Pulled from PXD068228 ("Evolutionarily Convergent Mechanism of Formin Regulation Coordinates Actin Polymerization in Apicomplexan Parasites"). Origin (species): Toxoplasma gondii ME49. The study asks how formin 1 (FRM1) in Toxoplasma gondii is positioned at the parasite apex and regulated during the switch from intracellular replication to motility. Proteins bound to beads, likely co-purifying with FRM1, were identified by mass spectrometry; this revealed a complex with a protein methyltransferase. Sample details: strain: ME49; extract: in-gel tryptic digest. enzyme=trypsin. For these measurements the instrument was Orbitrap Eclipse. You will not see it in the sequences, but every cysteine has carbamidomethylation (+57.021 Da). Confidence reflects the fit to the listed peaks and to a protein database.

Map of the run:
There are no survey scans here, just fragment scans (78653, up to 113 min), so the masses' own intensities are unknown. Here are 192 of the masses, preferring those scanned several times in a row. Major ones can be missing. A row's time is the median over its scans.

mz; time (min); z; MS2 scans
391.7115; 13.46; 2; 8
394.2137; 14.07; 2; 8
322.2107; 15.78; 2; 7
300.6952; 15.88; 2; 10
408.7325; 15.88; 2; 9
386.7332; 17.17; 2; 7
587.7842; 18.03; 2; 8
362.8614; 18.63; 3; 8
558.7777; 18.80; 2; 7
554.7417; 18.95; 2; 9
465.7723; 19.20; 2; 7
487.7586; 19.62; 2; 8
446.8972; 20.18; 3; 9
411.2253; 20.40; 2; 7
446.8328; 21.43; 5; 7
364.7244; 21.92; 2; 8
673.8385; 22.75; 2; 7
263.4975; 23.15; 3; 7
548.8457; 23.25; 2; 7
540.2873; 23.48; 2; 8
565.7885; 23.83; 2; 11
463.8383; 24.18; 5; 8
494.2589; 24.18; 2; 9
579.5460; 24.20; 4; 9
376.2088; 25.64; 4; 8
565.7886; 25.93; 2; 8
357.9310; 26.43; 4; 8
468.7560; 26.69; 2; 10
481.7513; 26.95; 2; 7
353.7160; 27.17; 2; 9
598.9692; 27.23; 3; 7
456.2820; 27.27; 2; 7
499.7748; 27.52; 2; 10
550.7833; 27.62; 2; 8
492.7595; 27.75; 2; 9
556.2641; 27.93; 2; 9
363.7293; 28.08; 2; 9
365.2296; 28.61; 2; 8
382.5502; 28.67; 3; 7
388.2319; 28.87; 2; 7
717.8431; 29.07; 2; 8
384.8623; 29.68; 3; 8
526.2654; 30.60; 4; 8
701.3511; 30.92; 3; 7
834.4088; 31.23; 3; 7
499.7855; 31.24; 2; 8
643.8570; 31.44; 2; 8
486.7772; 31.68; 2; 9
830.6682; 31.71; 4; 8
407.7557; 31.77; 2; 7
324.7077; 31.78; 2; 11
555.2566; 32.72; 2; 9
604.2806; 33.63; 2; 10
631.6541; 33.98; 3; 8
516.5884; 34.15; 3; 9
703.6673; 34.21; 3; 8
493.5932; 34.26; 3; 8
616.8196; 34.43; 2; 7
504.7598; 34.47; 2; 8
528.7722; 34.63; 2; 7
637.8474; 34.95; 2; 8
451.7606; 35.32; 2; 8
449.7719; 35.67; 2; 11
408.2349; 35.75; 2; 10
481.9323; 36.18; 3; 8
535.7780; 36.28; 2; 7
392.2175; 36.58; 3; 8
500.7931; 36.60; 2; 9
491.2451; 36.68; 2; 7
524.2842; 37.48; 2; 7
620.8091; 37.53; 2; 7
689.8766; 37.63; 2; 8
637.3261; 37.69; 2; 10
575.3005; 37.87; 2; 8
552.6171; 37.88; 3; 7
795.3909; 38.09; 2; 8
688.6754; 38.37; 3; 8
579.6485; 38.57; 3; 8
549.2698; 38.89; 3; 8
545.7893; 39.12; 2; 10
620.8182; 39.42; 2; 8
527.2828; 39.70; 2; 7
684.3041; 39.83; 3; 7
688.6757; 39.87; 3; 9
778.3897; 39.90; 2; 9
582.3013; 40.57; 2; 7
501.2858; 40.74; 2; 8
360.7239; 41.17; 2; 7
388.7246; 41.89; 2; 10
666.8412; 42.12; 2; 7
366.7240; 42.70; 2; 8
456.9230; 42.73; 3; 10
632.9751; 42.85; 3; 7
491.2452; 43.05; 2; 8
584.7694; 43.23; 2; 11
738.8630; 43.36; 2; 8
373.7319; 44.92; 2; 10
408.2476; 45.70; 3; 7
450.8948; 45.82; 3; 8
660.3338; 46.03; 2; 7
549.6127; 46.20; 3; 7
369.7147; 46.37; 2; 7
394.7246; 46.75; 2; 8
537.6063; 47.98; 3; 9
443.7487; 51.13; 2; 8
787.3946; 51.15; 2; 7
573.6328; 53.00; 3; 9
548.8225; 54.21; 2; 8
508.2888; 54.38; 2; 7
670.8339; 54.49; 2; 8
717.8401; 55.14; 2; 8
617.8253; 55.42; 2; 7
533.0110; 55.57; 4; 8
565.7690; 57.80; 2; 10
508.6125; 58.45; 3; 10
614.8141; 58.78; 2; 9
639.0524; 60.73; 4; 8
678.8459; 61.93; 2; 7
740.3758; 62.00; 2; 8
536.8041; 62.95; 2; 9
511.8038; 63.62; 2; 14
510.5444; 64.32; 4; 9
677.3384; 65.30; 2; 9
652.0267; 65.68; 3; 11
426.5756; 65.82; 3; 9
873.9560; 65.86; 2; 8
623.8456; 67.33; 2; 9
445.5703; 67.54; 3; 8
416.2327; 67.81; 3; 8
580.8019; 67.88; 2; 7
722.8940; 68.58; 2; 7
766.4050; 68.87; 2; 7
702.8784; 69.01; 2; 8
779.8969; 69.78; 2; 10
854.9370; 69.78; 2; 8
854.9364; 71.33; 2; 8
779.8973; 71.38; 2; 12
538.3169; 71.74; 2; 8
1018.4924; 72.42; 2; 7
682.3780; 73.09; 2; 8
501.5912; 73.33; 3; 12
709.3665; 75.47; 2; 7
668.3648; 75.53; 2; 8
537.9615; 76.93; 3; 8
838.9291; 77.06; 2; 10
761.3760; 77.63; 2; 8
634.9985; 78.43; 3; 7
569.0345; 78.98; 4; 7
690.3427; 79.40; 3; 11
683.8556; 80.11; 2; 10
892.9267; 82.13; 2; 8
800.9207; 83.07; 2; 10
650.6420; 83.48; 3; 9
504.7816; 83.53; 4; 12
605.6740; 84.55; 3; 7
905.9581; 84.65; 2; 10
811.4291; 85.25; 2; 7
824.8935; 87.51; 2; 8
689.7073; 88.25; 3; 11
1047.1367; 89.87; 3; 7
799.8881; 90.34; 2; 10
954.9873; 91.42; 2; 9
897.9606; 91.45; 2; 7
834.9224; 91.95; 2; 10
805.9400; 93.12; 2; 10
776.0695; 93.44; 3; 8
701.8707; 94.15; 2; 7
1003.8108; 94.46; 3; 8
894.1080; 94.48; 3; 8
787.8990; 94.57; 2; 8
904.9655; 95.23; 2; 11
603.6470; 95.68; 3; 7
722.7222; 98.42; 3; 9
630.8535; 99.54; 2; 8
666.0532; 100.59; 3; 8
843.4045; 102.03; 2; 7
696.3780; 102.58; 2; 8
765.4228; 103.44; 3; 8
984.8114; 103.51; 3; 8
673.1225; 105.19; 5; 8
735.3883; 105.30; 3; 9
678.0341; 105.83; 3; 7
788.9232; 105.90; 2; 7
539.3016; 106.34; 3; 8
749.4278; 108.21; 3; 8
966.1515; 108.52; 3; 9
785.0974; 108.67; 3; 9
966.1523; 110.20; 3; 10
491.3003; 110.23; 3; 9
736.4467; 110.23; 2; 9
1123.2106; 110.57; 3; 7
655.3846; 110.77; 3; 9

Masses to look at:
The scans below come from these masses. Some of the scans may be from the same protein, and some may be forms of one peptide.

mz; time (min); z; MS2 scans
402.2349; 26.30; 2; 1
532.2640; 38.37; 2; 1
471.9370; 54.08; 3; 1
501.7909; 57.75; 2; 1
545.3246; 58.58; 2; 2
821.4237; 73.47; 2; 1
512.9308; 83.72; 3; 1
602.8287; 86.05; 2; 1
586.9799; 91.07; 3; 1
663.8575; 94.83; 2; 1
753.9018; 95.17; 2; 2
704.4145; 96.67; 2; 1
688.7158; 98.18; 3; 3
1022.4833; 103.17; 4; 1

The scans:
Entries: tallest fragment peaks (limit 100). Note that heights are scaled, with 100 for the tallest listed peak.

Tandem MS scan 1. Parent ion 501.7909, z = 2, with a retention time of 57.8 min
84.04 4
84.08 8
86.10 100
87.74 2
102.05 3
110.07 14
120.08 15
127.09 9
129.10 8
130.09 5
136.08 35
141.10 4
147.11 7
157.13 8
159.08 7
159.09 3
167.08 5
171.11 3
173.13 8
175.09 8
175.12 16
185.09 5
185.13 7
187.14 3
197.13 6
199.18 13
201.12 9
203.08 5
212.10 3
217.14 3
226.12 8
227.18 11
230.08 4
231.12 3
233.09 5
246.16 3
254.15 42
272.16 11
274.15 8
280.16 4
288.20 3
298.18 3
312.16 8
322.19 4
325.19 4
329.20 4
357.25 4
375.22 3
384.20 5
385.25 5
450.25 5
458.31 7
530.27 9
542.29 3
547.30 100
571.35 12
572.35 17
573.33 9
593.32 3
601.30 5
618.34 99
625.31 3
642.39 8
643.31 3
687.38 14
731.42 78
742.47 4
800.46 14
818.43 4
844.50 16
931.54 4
Peaks accounted for:
175.12 y1 +R
322.19 y2 +F
450.25 y3 +Q
547.30 y4 +P
274.15 y4++
618.34 y5 +A
731.42 y6 +L
844.50 y7 +L
931.54 y8 +S
159.08 b2 +AS
272.16 b3 +L
385.25 b4 +L
530.27 y4-NH3
601.30 y5-NH3
254.15 b3-H2O
357.25 a4
157.13 internal LA-CO
173.13 internal SL-CO
185.13 internal LA
199.18 internal LL-CO
201.12 internal SL
226.12 internal PQ
227.18 internal LL
84.04 Imm-Q-NH3
86.10 Imm-L/I
120.08 Imm-F
Best hit: ASLLAPQFR, probability 99%
From: ubiquitinyl hydrolase 1 (TGME49_315860, S8ETM4)

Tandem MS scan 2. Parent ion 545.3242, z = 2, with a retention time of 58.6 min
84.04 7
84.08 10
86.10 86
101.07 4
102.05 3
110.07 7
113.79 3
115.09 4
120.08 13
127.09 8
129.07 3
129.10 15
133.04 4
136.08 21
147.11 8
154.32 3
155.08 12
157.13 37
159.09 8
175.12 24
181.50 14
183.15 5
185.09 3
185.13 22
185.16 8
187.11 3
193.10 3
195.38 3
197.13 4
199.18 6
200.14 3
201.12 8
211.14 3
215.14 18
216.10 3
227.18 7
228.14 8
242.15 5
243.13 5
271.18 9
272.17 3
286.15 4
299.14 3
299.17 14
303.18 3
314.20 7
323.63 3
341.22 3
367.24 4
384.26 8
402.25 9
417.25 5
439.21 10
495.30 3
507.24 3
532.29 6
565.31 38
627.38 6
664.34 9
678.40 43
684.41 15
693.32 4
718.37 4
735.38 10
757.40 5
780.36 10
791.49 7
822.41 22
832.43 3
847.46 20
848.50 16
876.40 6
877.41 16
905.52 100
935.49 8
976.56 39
Peaks accounted for:
175.12 y1 +R
303.18 y2 +Q
402.25 y3 +V
565.31 y4 +Y
678.40 y5 +L
791.49 y6 +L
848.50 y7 +G
905.52 y8 +G
976.56 y9 +A
185.13 b2 +LA
242.15 b3 +G
299.17 b4 +G
286.15 y2-NH3
157.13 a2
271.18 a4
129.07 internal AG
199.18 internal LL-CO
200.14 internal VQ-CO
227.18 internal LL
228.14 internal VQ
341.22 internal GGLL
84.04 Imm-Q-NH3
86.10 Imm-L/I
101.07 Imm-Q
136.08 Imm-Y
Best hit: LAGGLLYVQR, probability 99%
From: ubiquitinyl hydrolase 1 (TGME49_315860, S8ETM4)

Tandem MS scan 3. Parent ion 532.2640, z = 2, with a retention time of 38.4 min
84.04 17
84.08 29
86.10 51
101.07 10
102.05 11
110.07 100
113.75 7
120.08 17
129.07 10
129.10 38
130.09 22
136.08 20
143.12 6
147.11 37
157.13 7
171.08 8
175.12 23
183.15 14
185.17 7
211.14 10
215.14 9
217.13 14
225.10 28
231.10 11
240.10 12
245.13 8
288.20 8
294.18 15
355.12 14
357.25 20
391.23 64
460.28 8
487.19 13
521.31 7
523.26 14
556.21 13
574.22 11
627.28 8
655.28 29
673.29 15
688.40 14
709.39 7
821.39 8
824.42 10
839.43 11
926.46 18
Peaks accounted for:
147.11 y1 +K
294.18 y2 +F
391.23 y3 +P
839.43 y7
926.46 y8 +S
225.10 b2 +HS
487.19 b4 +FD
574.22 b5 +S
673.29 b6 +V
129.10 y1-H2O
130.09 y1-NH3
556.21 b5-H2O
655.28 b6-H2O
523.26 parent-H2O++
217.13 internal PF-CO
245.13 internal PF
84.08 Imm-K-NH3
110.07 Imm-H
120.08 Imm-F
Best hit: HSFDSVPFK, probability 99%
From: ubiquitinyl hydrolase 1 (TGME49_315860, S8ETM4)

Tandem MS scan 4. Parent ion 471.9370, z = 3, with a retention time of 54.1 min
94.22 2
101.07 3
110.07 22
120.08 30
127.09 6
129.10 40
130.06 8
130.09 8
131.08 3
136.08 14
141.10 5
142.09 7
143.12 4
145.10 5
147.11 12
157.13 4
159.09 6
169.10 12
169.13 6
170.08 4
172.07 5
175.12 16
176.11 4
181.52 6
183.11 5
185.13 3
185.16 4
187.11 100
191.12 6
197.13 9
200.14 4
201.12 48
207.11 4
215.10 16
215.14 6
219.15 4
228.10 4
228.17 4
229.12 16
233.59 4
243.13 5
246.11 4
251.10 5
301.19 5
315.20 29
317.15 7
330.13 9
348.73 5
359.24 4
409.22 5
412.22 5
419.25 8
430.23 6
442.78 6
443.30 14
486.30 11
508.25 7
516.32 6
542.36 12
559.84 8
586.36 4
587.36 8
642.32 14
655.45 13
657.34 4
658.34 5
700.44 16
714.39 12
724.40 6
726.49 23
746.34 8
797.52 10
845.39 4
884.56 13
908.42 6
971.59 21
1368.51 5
Peaks accounted for:
147.11 y1 +K
315.20 y3 +PA
443.30 y4 +K
542.36 y5 +V
655.45 y6 +L
726.49 y7 +A
797.52 y8 +A
884.56 y9 +S
442.78 y9++
971.59 y10 +S
486.30 y10++
215.10 b2 +DV
330.13 b3 +D
129.10 y1-H2O
130.09 y1-NH3
200.14 y2-H2O
201.12 y2-NH3
187.11 a2
141.10 internal PA-CO
157.13 internal AL-CO
169.10 internal PA
185.13 internal AL
228.17 internal VK
229.12 internal DL
317.15 internal SSAA
Best hit: DVDLSSAALVKPAK, probability 99%
From: ubiquitinyl hydrolase 1 (TGME49_315860, S8ETM4)

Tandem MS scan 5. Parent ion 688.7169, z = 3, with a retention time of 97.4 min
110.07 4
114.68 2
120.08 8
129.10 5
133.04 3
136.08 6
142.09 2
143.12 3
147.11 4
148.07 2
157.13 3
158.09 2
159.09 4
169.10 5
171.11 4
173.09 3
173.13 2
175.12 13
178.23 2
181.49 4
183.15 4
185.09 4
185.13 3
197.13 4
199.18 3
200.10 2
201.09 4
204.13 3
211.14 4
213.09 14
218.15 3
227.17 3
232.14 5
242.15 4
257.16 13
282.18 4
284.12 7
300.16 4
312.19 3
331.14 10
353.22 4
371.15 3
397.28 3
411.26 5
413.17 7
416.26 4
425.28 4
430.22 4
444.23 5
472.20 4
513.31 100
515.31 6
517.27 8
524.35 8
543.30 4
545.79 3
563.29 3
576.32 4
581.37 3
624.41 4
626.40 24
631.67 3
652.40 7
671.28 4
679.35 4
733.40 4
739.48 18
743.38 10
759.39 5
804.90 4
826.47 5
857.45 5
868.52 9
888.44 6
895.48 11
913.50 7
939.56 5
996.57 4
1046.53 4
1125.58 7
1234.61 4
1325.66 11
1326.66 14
Peaks accounted for:
175.12 y1 +R
232.14 y2 +G
416.26 y4 +AL
513.31 y5 +P
257.16 y5++
626.40 y6 +L
739.48 y7 +L
868.52 y8 +E
939.56 y9 +A
576.32 y11++ +PD
211.14 b2 +LP
312.19 b3 +T
425.28 b4 +L
524.35 b5 +V
652.40 b7 +GA
826.47 b9 +SS
913.50 b10 +S
1125.58 b12 +PD
1325.66 b14 +AE
158.09 y1-NH3
895.48 b10-H2O
183.15 a2
624.41 a7
143.12 internal LG-CO
157.13 internal AL-CO
169.10 internal PA
171.11 internal LG
173.09 internal AE-CO
185.09 internal SP
185.13 internal AL
199.18 internal LL-CO
201.09 internal AE
213.09 internal PD
227.17 internal LL
242.15 internal ALG
282.18 internal LPA
284.12 internal PDA
371.15 internal SPDA
411.26 internal PTLV
413.17 internal PDAE
1326.66 b14 isotope
Best hit: LPTLVGASSSPDAELLPALGR, probability 99%
From: ubiquitinyl hydrolase 1 (TGME49_315860, S8ETM4)

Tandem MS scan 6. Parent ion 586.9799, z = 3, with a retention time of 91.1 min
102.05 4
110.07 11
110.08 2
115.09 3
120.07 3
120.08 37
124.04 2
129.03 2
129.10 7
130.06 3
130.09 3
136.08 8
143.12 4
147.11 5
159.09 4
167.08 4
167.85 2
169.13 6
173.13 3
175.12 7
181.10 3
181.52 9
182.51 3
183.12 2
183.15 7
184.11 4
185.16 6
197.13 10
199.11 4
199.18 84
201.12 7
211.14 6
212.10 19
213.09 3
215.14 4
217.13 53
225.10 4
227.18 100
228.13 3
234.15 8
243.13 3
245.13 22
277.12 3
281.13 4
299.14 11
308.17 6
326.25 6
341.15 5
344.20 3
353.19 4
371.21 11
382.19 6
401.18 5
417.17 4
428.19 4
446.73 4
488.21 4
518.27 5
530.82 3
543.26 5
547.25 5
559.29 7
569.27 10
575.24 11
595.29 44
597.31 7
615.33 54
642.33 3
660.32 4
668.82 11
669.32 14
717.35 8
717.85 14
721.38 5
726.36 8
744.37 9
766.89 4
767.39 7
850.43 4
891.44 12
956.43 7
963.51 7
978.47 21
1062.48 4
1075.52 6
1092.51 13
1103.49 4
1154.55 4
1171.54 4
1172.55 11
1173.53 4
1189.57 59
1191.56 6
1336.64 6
Peaks accounted for:
147.11 y1 +K
234.15 y2 +S
371.21 y3 +H
518.27 y4 +F
615.33 y5 +P
308.17 y5++
744.37 y6 +E
891.44 y7 +F
978.47 y8 +S
1092.51 y9 +N
1189.57 y10 +P
595.29 y10++
1336.64 y11 +F
668.82 y11++
717.35 y12++ +P
766.89 y13++ +V
227.18 b2 +LL
326.25 b3 +V
129.10 y1-H2O
130.09 y1-NH3
353.19 y3-H2O
597.31 y5-H2O
726.36 y6-H2O
1171.54 y10-H2O
1172.55 y10-NH3
199.18 a2
169.13 internal VP-CO
184.11 internal PN-CO
197.13 internal VP
212.10 internal PN
217.13 internal PF-CO
225.10 internal HS
245.13 internal PF
277.12 internal FE
281.13 internal PNS-H2O
299.14 internal PNS
344.20 internal VPF
382.19 internal PFH
575.24 internal PNSFE
102.05 Imm-E
110.07 Imm-H
120.08 Imm-F
669.32 y11++ isotope
717.85 y12++ isotope
767.39 y13++ isotope
Best hit: LLVPFPNSFEPFHSK, probability 99%
From: ubiquitinyl hydrolase 1 (TGME49_315860, S8ETM4)

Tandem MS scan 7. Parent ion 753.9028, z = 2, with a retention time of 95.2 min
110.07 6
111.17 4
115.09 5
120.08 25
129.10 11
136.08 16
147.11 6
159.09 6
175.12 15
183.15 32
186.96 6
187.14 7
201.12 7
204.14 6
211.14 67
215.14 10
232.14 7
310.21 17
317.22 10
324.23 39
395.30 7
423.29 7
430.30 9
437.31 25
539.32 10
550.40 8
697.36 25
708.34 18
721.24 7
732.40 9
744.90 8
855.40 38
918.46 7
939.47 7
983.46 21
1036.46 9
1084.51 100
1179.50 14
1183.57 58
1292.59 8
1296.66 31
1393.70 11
Peaks accounted for:
175.12 y1 +R
232.14 y2 +G
708.34 y6
855.40 y7 +F
983.46 y8 +Q
1084.51 y9 +T
1183.57 y10 +V
1296.66 y11 +L
697.36 y12++ +P
211.14 b2 +IP
324.23 b3 +L
423.29 b4 +V
183.15 a2
395.30 a4
744.90 parent-H2O++
201.12 internal VT
310.21 internal PLV
120.08 Imm-F
Best hit: IPLVTQFFAEEGR, probability 99%
From: ubiquitinyl hydrolase 1 (TGME49_315860, S8ETM4)

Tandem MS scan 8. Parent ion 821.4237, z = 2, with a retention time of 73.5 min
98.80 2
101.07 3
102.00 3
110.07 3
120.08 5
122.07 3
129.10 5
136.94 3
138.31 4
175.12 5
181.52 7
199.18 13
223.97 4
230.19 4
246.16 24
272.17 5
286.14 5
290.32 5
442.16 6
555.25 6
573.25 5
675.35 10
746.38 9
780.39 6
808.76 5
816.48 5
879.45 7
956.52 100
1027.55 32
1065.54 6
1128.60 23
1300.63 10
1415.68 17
Peaks accounted for:
175.12 y1 +R
246.16 y2 +A
675.35 y7
746.38 y8 +A
956.52 y10 +PL
1027.55 y11 +A
1128.60 y12 +T
1300.63 y14 +GD
1415.68 y15 +D
199.18 a2
286.14 internal LDG
Best hit: LLDGDTAPLASGLGDAR, probability 99%
From: ubiquitinyl hydrolase 1 (TGME49_315860, S8ETM4)

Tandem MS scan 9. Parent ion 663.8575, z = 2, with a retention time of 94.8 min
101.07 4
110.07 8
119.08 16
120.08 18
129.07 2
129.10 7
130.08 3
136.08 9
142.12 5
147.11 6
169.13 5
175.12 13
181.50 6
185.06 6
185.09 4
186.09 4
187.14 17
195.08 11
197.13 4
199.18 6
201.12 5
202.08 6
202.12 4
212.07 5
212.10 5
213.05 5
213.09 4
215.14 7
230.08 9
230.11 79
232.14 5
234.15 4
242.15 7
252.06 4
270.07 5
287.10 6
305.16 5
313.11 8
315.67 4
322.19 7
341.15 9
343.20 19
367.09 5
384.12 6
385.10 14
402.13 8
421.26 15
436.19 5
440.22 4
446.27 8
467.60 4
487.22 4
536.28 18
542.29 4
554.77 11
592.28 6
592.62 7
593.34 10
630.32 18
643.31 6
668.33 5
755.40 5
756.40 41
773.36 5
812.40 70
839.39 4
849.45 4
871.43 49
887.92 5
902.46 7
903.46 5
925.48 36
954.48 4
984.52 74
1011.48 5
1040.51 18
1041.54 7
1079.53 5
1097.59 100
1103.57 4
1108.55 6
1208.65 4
Peaks accounted for:
175.12 y1 +R
446.27 y4 +SAL
593.34 y5 +F
756.40 y6 +Y
871.43 y7 +D
984.52 y8 +L
230.11 b2 +TQ
343.20 b3 +I
212.10 b2-H2O
213.09 b2-NH3
202.12 a2
242.15 internal QI
101.07 Imm-Q
120.08 Imm-F
136.08 Imm-Y
Best hit: TQILDYFSALR, probability 99%
From: ubiquitinyl hydrolase 1 (TGME49_315860, S8ETM4)

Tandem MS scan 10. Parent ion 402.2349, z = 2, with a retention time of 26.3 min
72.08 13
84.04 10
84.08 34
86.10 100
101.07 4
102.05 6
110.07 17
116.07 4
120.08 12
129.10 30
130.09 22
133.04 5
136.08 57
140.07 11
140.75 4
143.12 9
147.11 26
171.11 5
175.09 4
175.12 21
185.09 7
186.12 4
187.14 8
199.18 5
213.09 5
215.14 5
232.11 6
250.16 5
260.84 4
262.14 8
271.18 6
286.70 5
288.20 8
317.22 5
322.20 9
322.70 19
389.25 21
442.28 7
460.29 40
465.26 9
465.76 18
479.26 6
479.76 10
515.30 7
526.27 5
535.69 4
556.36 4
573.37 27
Peaks accounted for:
175.12 y1 +R
288.20 y2 +L
389.25 y3 +T
460.29 y4 +A
573.37 y5 +L
271.18 y2-NH3
442.28 y4-H2O
213.09 b2-H2O
102.05 a1
84.04 Imm-E-H2O
86.10 Imm-L/I
Best hit: ETLATLR, probability 70%; else ETIATLR, probability 25%
From: ubiquitinyl hydrolase 1 (TGME49_315860, S8ETM4)

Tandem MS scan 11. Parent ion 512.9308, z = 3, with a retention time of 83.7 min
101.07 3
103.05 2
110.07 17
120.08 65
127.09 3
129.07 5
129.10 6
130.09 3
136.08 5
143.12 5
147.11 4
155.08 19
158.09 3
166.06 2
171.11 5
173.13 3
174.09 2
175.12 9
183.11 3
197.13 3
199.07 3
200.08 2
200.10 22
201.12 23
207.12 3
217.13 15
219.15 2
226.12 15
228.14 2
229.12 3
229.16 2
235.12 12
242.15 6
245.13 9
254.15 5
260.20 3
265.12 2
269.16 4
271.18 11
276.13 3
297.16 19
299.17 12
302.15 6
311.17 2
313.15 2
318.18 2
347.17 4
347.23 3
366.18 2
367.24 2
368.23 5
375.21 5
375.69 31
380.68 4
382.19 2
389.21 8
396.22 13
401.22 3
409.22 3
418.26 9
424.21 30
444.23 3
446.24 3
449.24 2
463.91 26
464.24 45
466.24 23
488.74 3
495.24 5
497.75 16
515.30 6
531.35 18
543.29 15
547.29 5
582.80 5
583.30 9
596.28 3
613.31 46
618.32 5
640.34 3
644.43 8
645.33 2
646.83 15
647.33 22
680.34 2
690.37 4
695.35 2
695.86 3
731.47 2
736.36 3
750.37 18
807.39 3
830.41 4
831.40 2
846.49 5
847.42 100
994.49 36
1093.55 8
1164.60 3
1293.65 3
Peaks accounted for:
175.12 y1 +R
409.22 y3 +SF
466.24 y4 +G
613.31 y5 +F
750.37 y6 +H
375.69 y6++
847.42 y7 +P
424.21 y7++
994.49 y8 +F
497.75 y8++
1093.55 y9 +V
547.29 y9++
1164.60 y10 +A
582.80 y10++
618.32 y11++ +A
646.83 y12++ +G
695.35 y13++ +P
463.91 y13+++
245.13 b2 +FP
302.15 b3 +G
444.23 b5 +AA
543.29 b6 +V
690.37 b7 +F
158.09 y1-NH3
596.28 y5-NH3
488.74 y8-H2O++
217.13 a2
515.30 a6
101.07 internal GA-CO
127.09 internal PG-CO
129.07 internal GA
143.12 internal AV-CO
155.08 internal PG
171.11 internal AV
200.10 internal GAA
207.12 internal PH-CO
226.12 internal PGA
235.12 internal PH
242.15 internal AAV
297.16 internal PGAA
299.17 internal GAAV
318.18 internal AVF
382.19 internal FPH
396.22 internal PGAAV
110.07 Imm-H
120.08 Imm-F
464.24 y13+++ isotope
647.33 y12++ isotope
Best hit: FPGAAVFPHFGSFR, probability 99%
From: ubiquitinyl hydrolase 1 (TGME49_315860, S8ETM4)

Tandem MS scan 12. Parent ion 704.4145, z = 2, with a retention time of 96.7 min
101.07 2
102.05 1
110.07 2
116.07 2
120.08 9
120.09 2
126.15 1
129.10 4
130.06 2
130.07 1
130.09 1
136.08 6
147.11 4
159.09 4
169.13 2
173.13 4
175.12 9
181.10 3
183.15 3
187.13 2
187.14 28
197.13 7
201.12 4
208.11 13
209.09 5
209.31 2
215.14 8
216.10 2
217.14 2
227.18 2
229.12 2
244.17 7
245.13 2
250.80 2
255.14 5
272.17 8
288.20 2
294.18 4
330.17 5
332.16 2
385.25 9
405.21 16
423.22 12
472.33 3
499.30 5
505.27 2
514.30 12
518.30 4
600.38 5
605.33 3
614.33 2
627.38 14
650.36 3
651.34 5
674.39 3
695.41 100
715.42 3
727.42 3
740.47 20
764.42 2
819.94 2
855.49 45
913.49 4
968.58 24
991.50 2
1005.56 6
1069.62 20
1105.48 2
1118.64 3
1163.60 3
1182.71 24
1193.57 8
Peaks accounted for:
175.12 y1 +R
272.17 y2 +P
385.25 y3 +L
514.30 y4 +E
627.38 y5 +I
740.47 y6 +L
855.49 y7 +D
968.58 y8 +L
1069.62 y9 +T
1182.71 y10 +L
255.14 y2-NH3
208.11 b2-H2O
209.09 b2-NH3
423.22 b4-NH3
650.36 b6-H2O
651.34 b6-NH3
764.42 b7-NH3
1005.56 b9-H2O
1118.64 b10-H2O
101.07 a1
695.41 parent-H2O++
187.14 internal LT-CO
197.13 internal LT-H2O
201.12 internal LD-CO
215.14 internal LT
227.18 internal LI
229.12 internal LD
330.17 internal TLD
102.05 Imm-E
Best hit: QPLTLDLIELPR, probability 99%
From: ubiquitinyl hydrolase 1 (TGME49_315860, S8ETM4)

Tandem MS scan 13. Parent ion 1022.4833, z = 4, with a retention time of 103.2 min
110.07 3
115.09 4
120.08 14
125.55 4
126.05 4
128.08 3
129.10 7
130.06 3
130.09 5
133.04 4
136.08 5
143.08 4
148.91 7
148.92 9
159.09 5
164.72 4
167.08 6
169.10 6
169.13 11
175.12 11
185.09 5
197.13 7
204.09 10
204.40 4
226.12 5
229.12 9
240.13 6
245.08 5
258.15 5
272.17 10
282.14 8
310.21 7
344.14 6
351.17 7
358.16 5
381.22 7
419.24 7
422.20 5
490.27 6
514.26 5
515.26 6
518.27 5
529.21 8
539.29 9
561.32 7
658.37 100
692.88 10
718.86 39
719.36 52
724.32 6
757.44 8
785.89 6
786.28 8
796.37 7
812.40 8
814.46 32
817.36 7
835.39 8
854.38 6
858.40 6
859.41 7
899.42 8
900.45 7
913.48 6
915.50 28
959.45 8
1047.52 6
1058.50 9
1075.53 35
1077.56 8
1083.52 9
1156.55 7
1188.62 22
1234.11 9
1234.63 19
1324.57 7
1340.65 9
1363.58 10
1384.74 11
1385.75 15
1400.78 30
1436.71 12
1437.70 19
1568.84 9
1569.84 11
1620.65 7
Peaks accounted for:
175.12 y1 +R
272.17 y2 +P
419.24 y3 +F
490.27 y4 +A
561.32 y5 +A
658.37 y6 +P
757.44 y7 +V
814.46 y8 +G
915.50 y9 +T
1075.53 y10 +C
1188.62 y11 +L
1384.74 y13 +PV
692.88 y13++
1568.84 y15 +PS
1234.11 y24++
229.12 b2 +LD
358.16 b3 +E
514.26 b5 +VG
835.39 b8 +FSS
1363.58 b13
1620.65 b15 +PC
1058.50 y10-NH3
115.09 internal AA-CO
143.08 internal AA
169.10 internal PA
169.13 internal PV-CO
185.09 internal SP
197.13 internal PV
240.13 internal PAA
245.08 internal DE
258.15 internal SAV
282.14 internal PSP
310.21 internal PVL
344.14 internal DEV
381.22 internal PSPV
529.21 internal PCSPS
539.29 internal PPSSAV
120.08 Imm-F
133.04 Imm-C(cam)
1385.75 y13 isotope
1569.84 y15 isotope
Best hit: LDEVGFSSPCSPSPCPPSSAVLCSPSPVLCTGVPAAFPR, probability 99%
From: ubiquitinyl hydrolase 1 (TGME49_315860, S8ETM4)

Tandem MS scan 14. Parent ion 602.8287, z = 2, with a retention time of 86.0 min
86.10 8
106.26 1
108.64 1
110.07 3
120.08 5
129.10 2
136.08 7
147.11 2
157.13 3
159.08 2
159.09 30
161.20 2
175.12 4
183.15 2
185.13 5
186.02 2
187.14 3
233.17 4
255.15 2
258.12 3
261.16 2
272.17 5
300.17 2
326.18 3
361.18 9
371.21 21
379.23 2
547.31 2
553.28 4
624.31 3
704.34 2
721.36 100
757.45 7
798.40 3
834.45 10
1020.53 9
Peaks accounted for:
175.12 y1 +R
553.28 y5
624.31 y6 +A
721.36 y7 +P
361.18 y7++
834.45 y8 +L
1020.53 y9 +W
185.13 b2 +LA
371.21 b3 +W
157.13 a2
258.12 internal AW
86.10 Imm-L/I
120.08 Imm-F
159.09 Imm-W
Best hit: LAWLPAFSSGR, probability 99%
From: ubiquitinyl hydrolase 1 (TGME49_315860, S8ETM4)

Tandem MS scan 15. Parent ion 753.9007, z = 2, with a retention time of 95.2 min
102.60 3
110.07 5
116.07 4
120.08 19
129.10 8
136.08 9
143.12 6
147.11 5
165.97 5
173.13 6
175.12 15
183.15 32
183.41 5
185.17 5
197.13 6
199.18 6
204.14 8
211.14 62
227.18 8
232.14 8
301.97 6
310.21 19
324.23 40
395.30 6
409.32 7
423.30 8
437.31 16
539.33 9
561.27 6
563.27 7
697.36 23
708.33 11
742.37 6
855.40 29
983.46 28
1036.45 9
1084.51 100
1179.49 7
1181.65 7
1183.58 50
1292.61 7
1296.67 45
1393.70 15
The same precursor as scan 7 and at about the same time. Recurring here: scan 7's y2, y6, y7, y8, y9, y10, y11 and y12++.
Peaks accounted for:
175.12 y1 +R
232.14 y2 +G
561.27 y5 +AEE
708.33 y6 +F
855.40 y7 +F
983.46 y8 +Q
1084.51 y9 +T
1183.58 y10 +V
1296.67 y11 +L
697.36 y12++ +P
211.14 b2 +IP
324.23 b3 +L
423.30 b4 +V
183.15 a2
395.30 a4
310.21 internal PLV
120.08 Imm-F
Best hit: IPLVTQFFAEEGR, probability 99%
From: ubiquitinyl hydrolase 1 (TGME49_315860, S8ETM4)

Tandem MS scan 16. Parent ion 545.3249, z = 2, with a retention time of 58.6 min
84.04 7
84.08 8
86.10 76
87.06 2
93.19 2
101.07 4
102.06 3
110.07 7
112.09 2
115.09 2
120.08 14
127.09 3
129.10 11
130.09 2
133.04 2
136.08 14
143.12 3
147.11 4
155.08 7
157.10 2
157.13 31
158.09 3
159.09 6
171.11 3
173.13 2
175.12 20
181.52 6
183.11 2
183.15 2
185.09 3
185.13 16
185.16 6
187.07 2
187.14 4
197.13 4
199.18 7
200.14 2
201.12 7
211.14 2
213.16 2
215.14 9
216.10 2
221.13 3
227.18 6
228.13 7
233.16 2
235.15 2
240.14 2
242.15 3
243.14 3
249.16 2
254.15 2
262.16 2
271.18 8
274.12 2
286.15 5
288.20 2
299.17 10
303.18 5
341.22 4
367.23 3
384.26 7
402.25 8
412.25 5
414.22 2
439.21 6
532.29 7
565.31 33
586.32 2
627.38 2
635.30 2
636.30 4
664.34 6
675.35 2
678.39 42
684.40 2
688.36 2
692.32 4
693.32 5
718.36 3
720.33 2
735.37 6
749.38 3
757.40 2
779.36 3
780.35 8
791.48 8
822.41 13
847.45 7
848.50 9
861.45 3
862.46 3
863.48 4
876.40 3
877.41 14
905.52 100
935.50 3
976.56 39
The same precursor as scan 2 and at about the same time. The peaks in common include scan 2's y2, y3, y4, y5, y6, y7, y8 and y9.
Peaks accounted for:
175.12 y1 +R
303.18 y2 +Q
402.25 y3 +V
565.31 y4 +Y
678.39 y5 +L
791.48 y6 +L
848.50 y7 +G
905.52 y8 +G
976.56 y9 +A
185.13 b2 +LA
242.15 b3 +G
299.17 b4 +G
412.25 b5 +L
158.09 y1-NH3
286.15 y2-NH3
157.13 a2
271.18 a4
384.26 a5
143.12 internal GL-CO
171.11 internal GL
199.18 internal LL-CO
200.14 internal VQ-CO
227.18 internal LL
228.13 internal VQ
341.22 internal GGLL
84.04 Imm-Q-NH3
86.10 Imm-L/I
101.07 Imm-Q
112.09 Imm-R-NH3
136.08 Imm-Y
Best hit: LAGGLLYVQR, probability 99%
From: ubiquitinyl hydrolase 1 (TGME49_315860, S8ETM4)

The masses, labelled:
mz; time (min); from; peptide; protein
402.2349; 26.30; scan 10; ETLATLR (I or L uncertain); ubiquitinyl hydrolase 1 (S8ETM4)
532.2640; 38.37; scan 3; HSFDSVPFK; ubiquitinyl hydrolase 1 (S8ETM4)
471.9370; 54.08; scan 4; DVDLSSAALVKPAK; ubiquitinyl hydrolase 1 (S8ETM4)
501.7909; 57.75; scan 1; ASLLAPQFR; ubiquitinyl hydrolase 1 (S8ETM4)
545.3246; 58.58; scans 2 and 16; LAGGLLYVQR; ubiquitinyl hydrolase 1 (S8ETM4)
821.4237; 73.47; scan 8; LLDGDTAPLASGLGDAR; ubiquitinyl hydrolase 1 (S8ETM4)
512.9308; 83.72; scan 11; FPGAAVFPHFGSFR; ubiquitinyl hydrolase 1 (S8ETM4)
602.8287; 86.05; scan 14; LAWLPAFSSGR; ubiquitinyl hydrolase 1 (S8ETM4)
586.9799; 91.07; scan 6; LLVPFPNSFEPFHSK; ubiquitinyl hydrolase 1 (S8ETM4)
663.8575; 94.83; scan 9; TQILDYFSALR; ubiquitinyl hydrolase 1 (S8ETM4)
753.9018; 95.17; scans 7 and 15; IPLVTQFFAEEGR; ubiquitinyl hydrolase 1 (S8ETM4)
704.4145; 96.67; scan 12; QPLTLDLIELPR; ubiquitinyl hydrolase 1 (S8ETM4)
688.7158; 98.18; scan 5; LPTLVGASSSPDAELLPALGR; ubiquitinyl hydrolase 1 (S8ETM4)
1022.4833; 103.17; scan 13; LDEVGFSSPCSPSPCPPSSAVLCSPSPVLCTGVPAAFPR; ubiquitinyl hydrolase 1 (S8ETM4)

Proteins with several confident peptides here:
- Scans 1, 2, 3, 4, 5, 6, 7, 8, 9, 10, 11, 12, 13, 14, 15 and 16: 14 peptides of ubiquitinyl hydrolase 1 (TGME49_315860, S8ETM4). These scans cover residues 251-265, 288-297, 533-546, 607-627, 681-689, 731-744, 945-955, 1172-1184, 1382-1388, 2188-2196, 2198-2236, 2496-2507, 2903-2913 and 2923-2939 of its 6368 residues.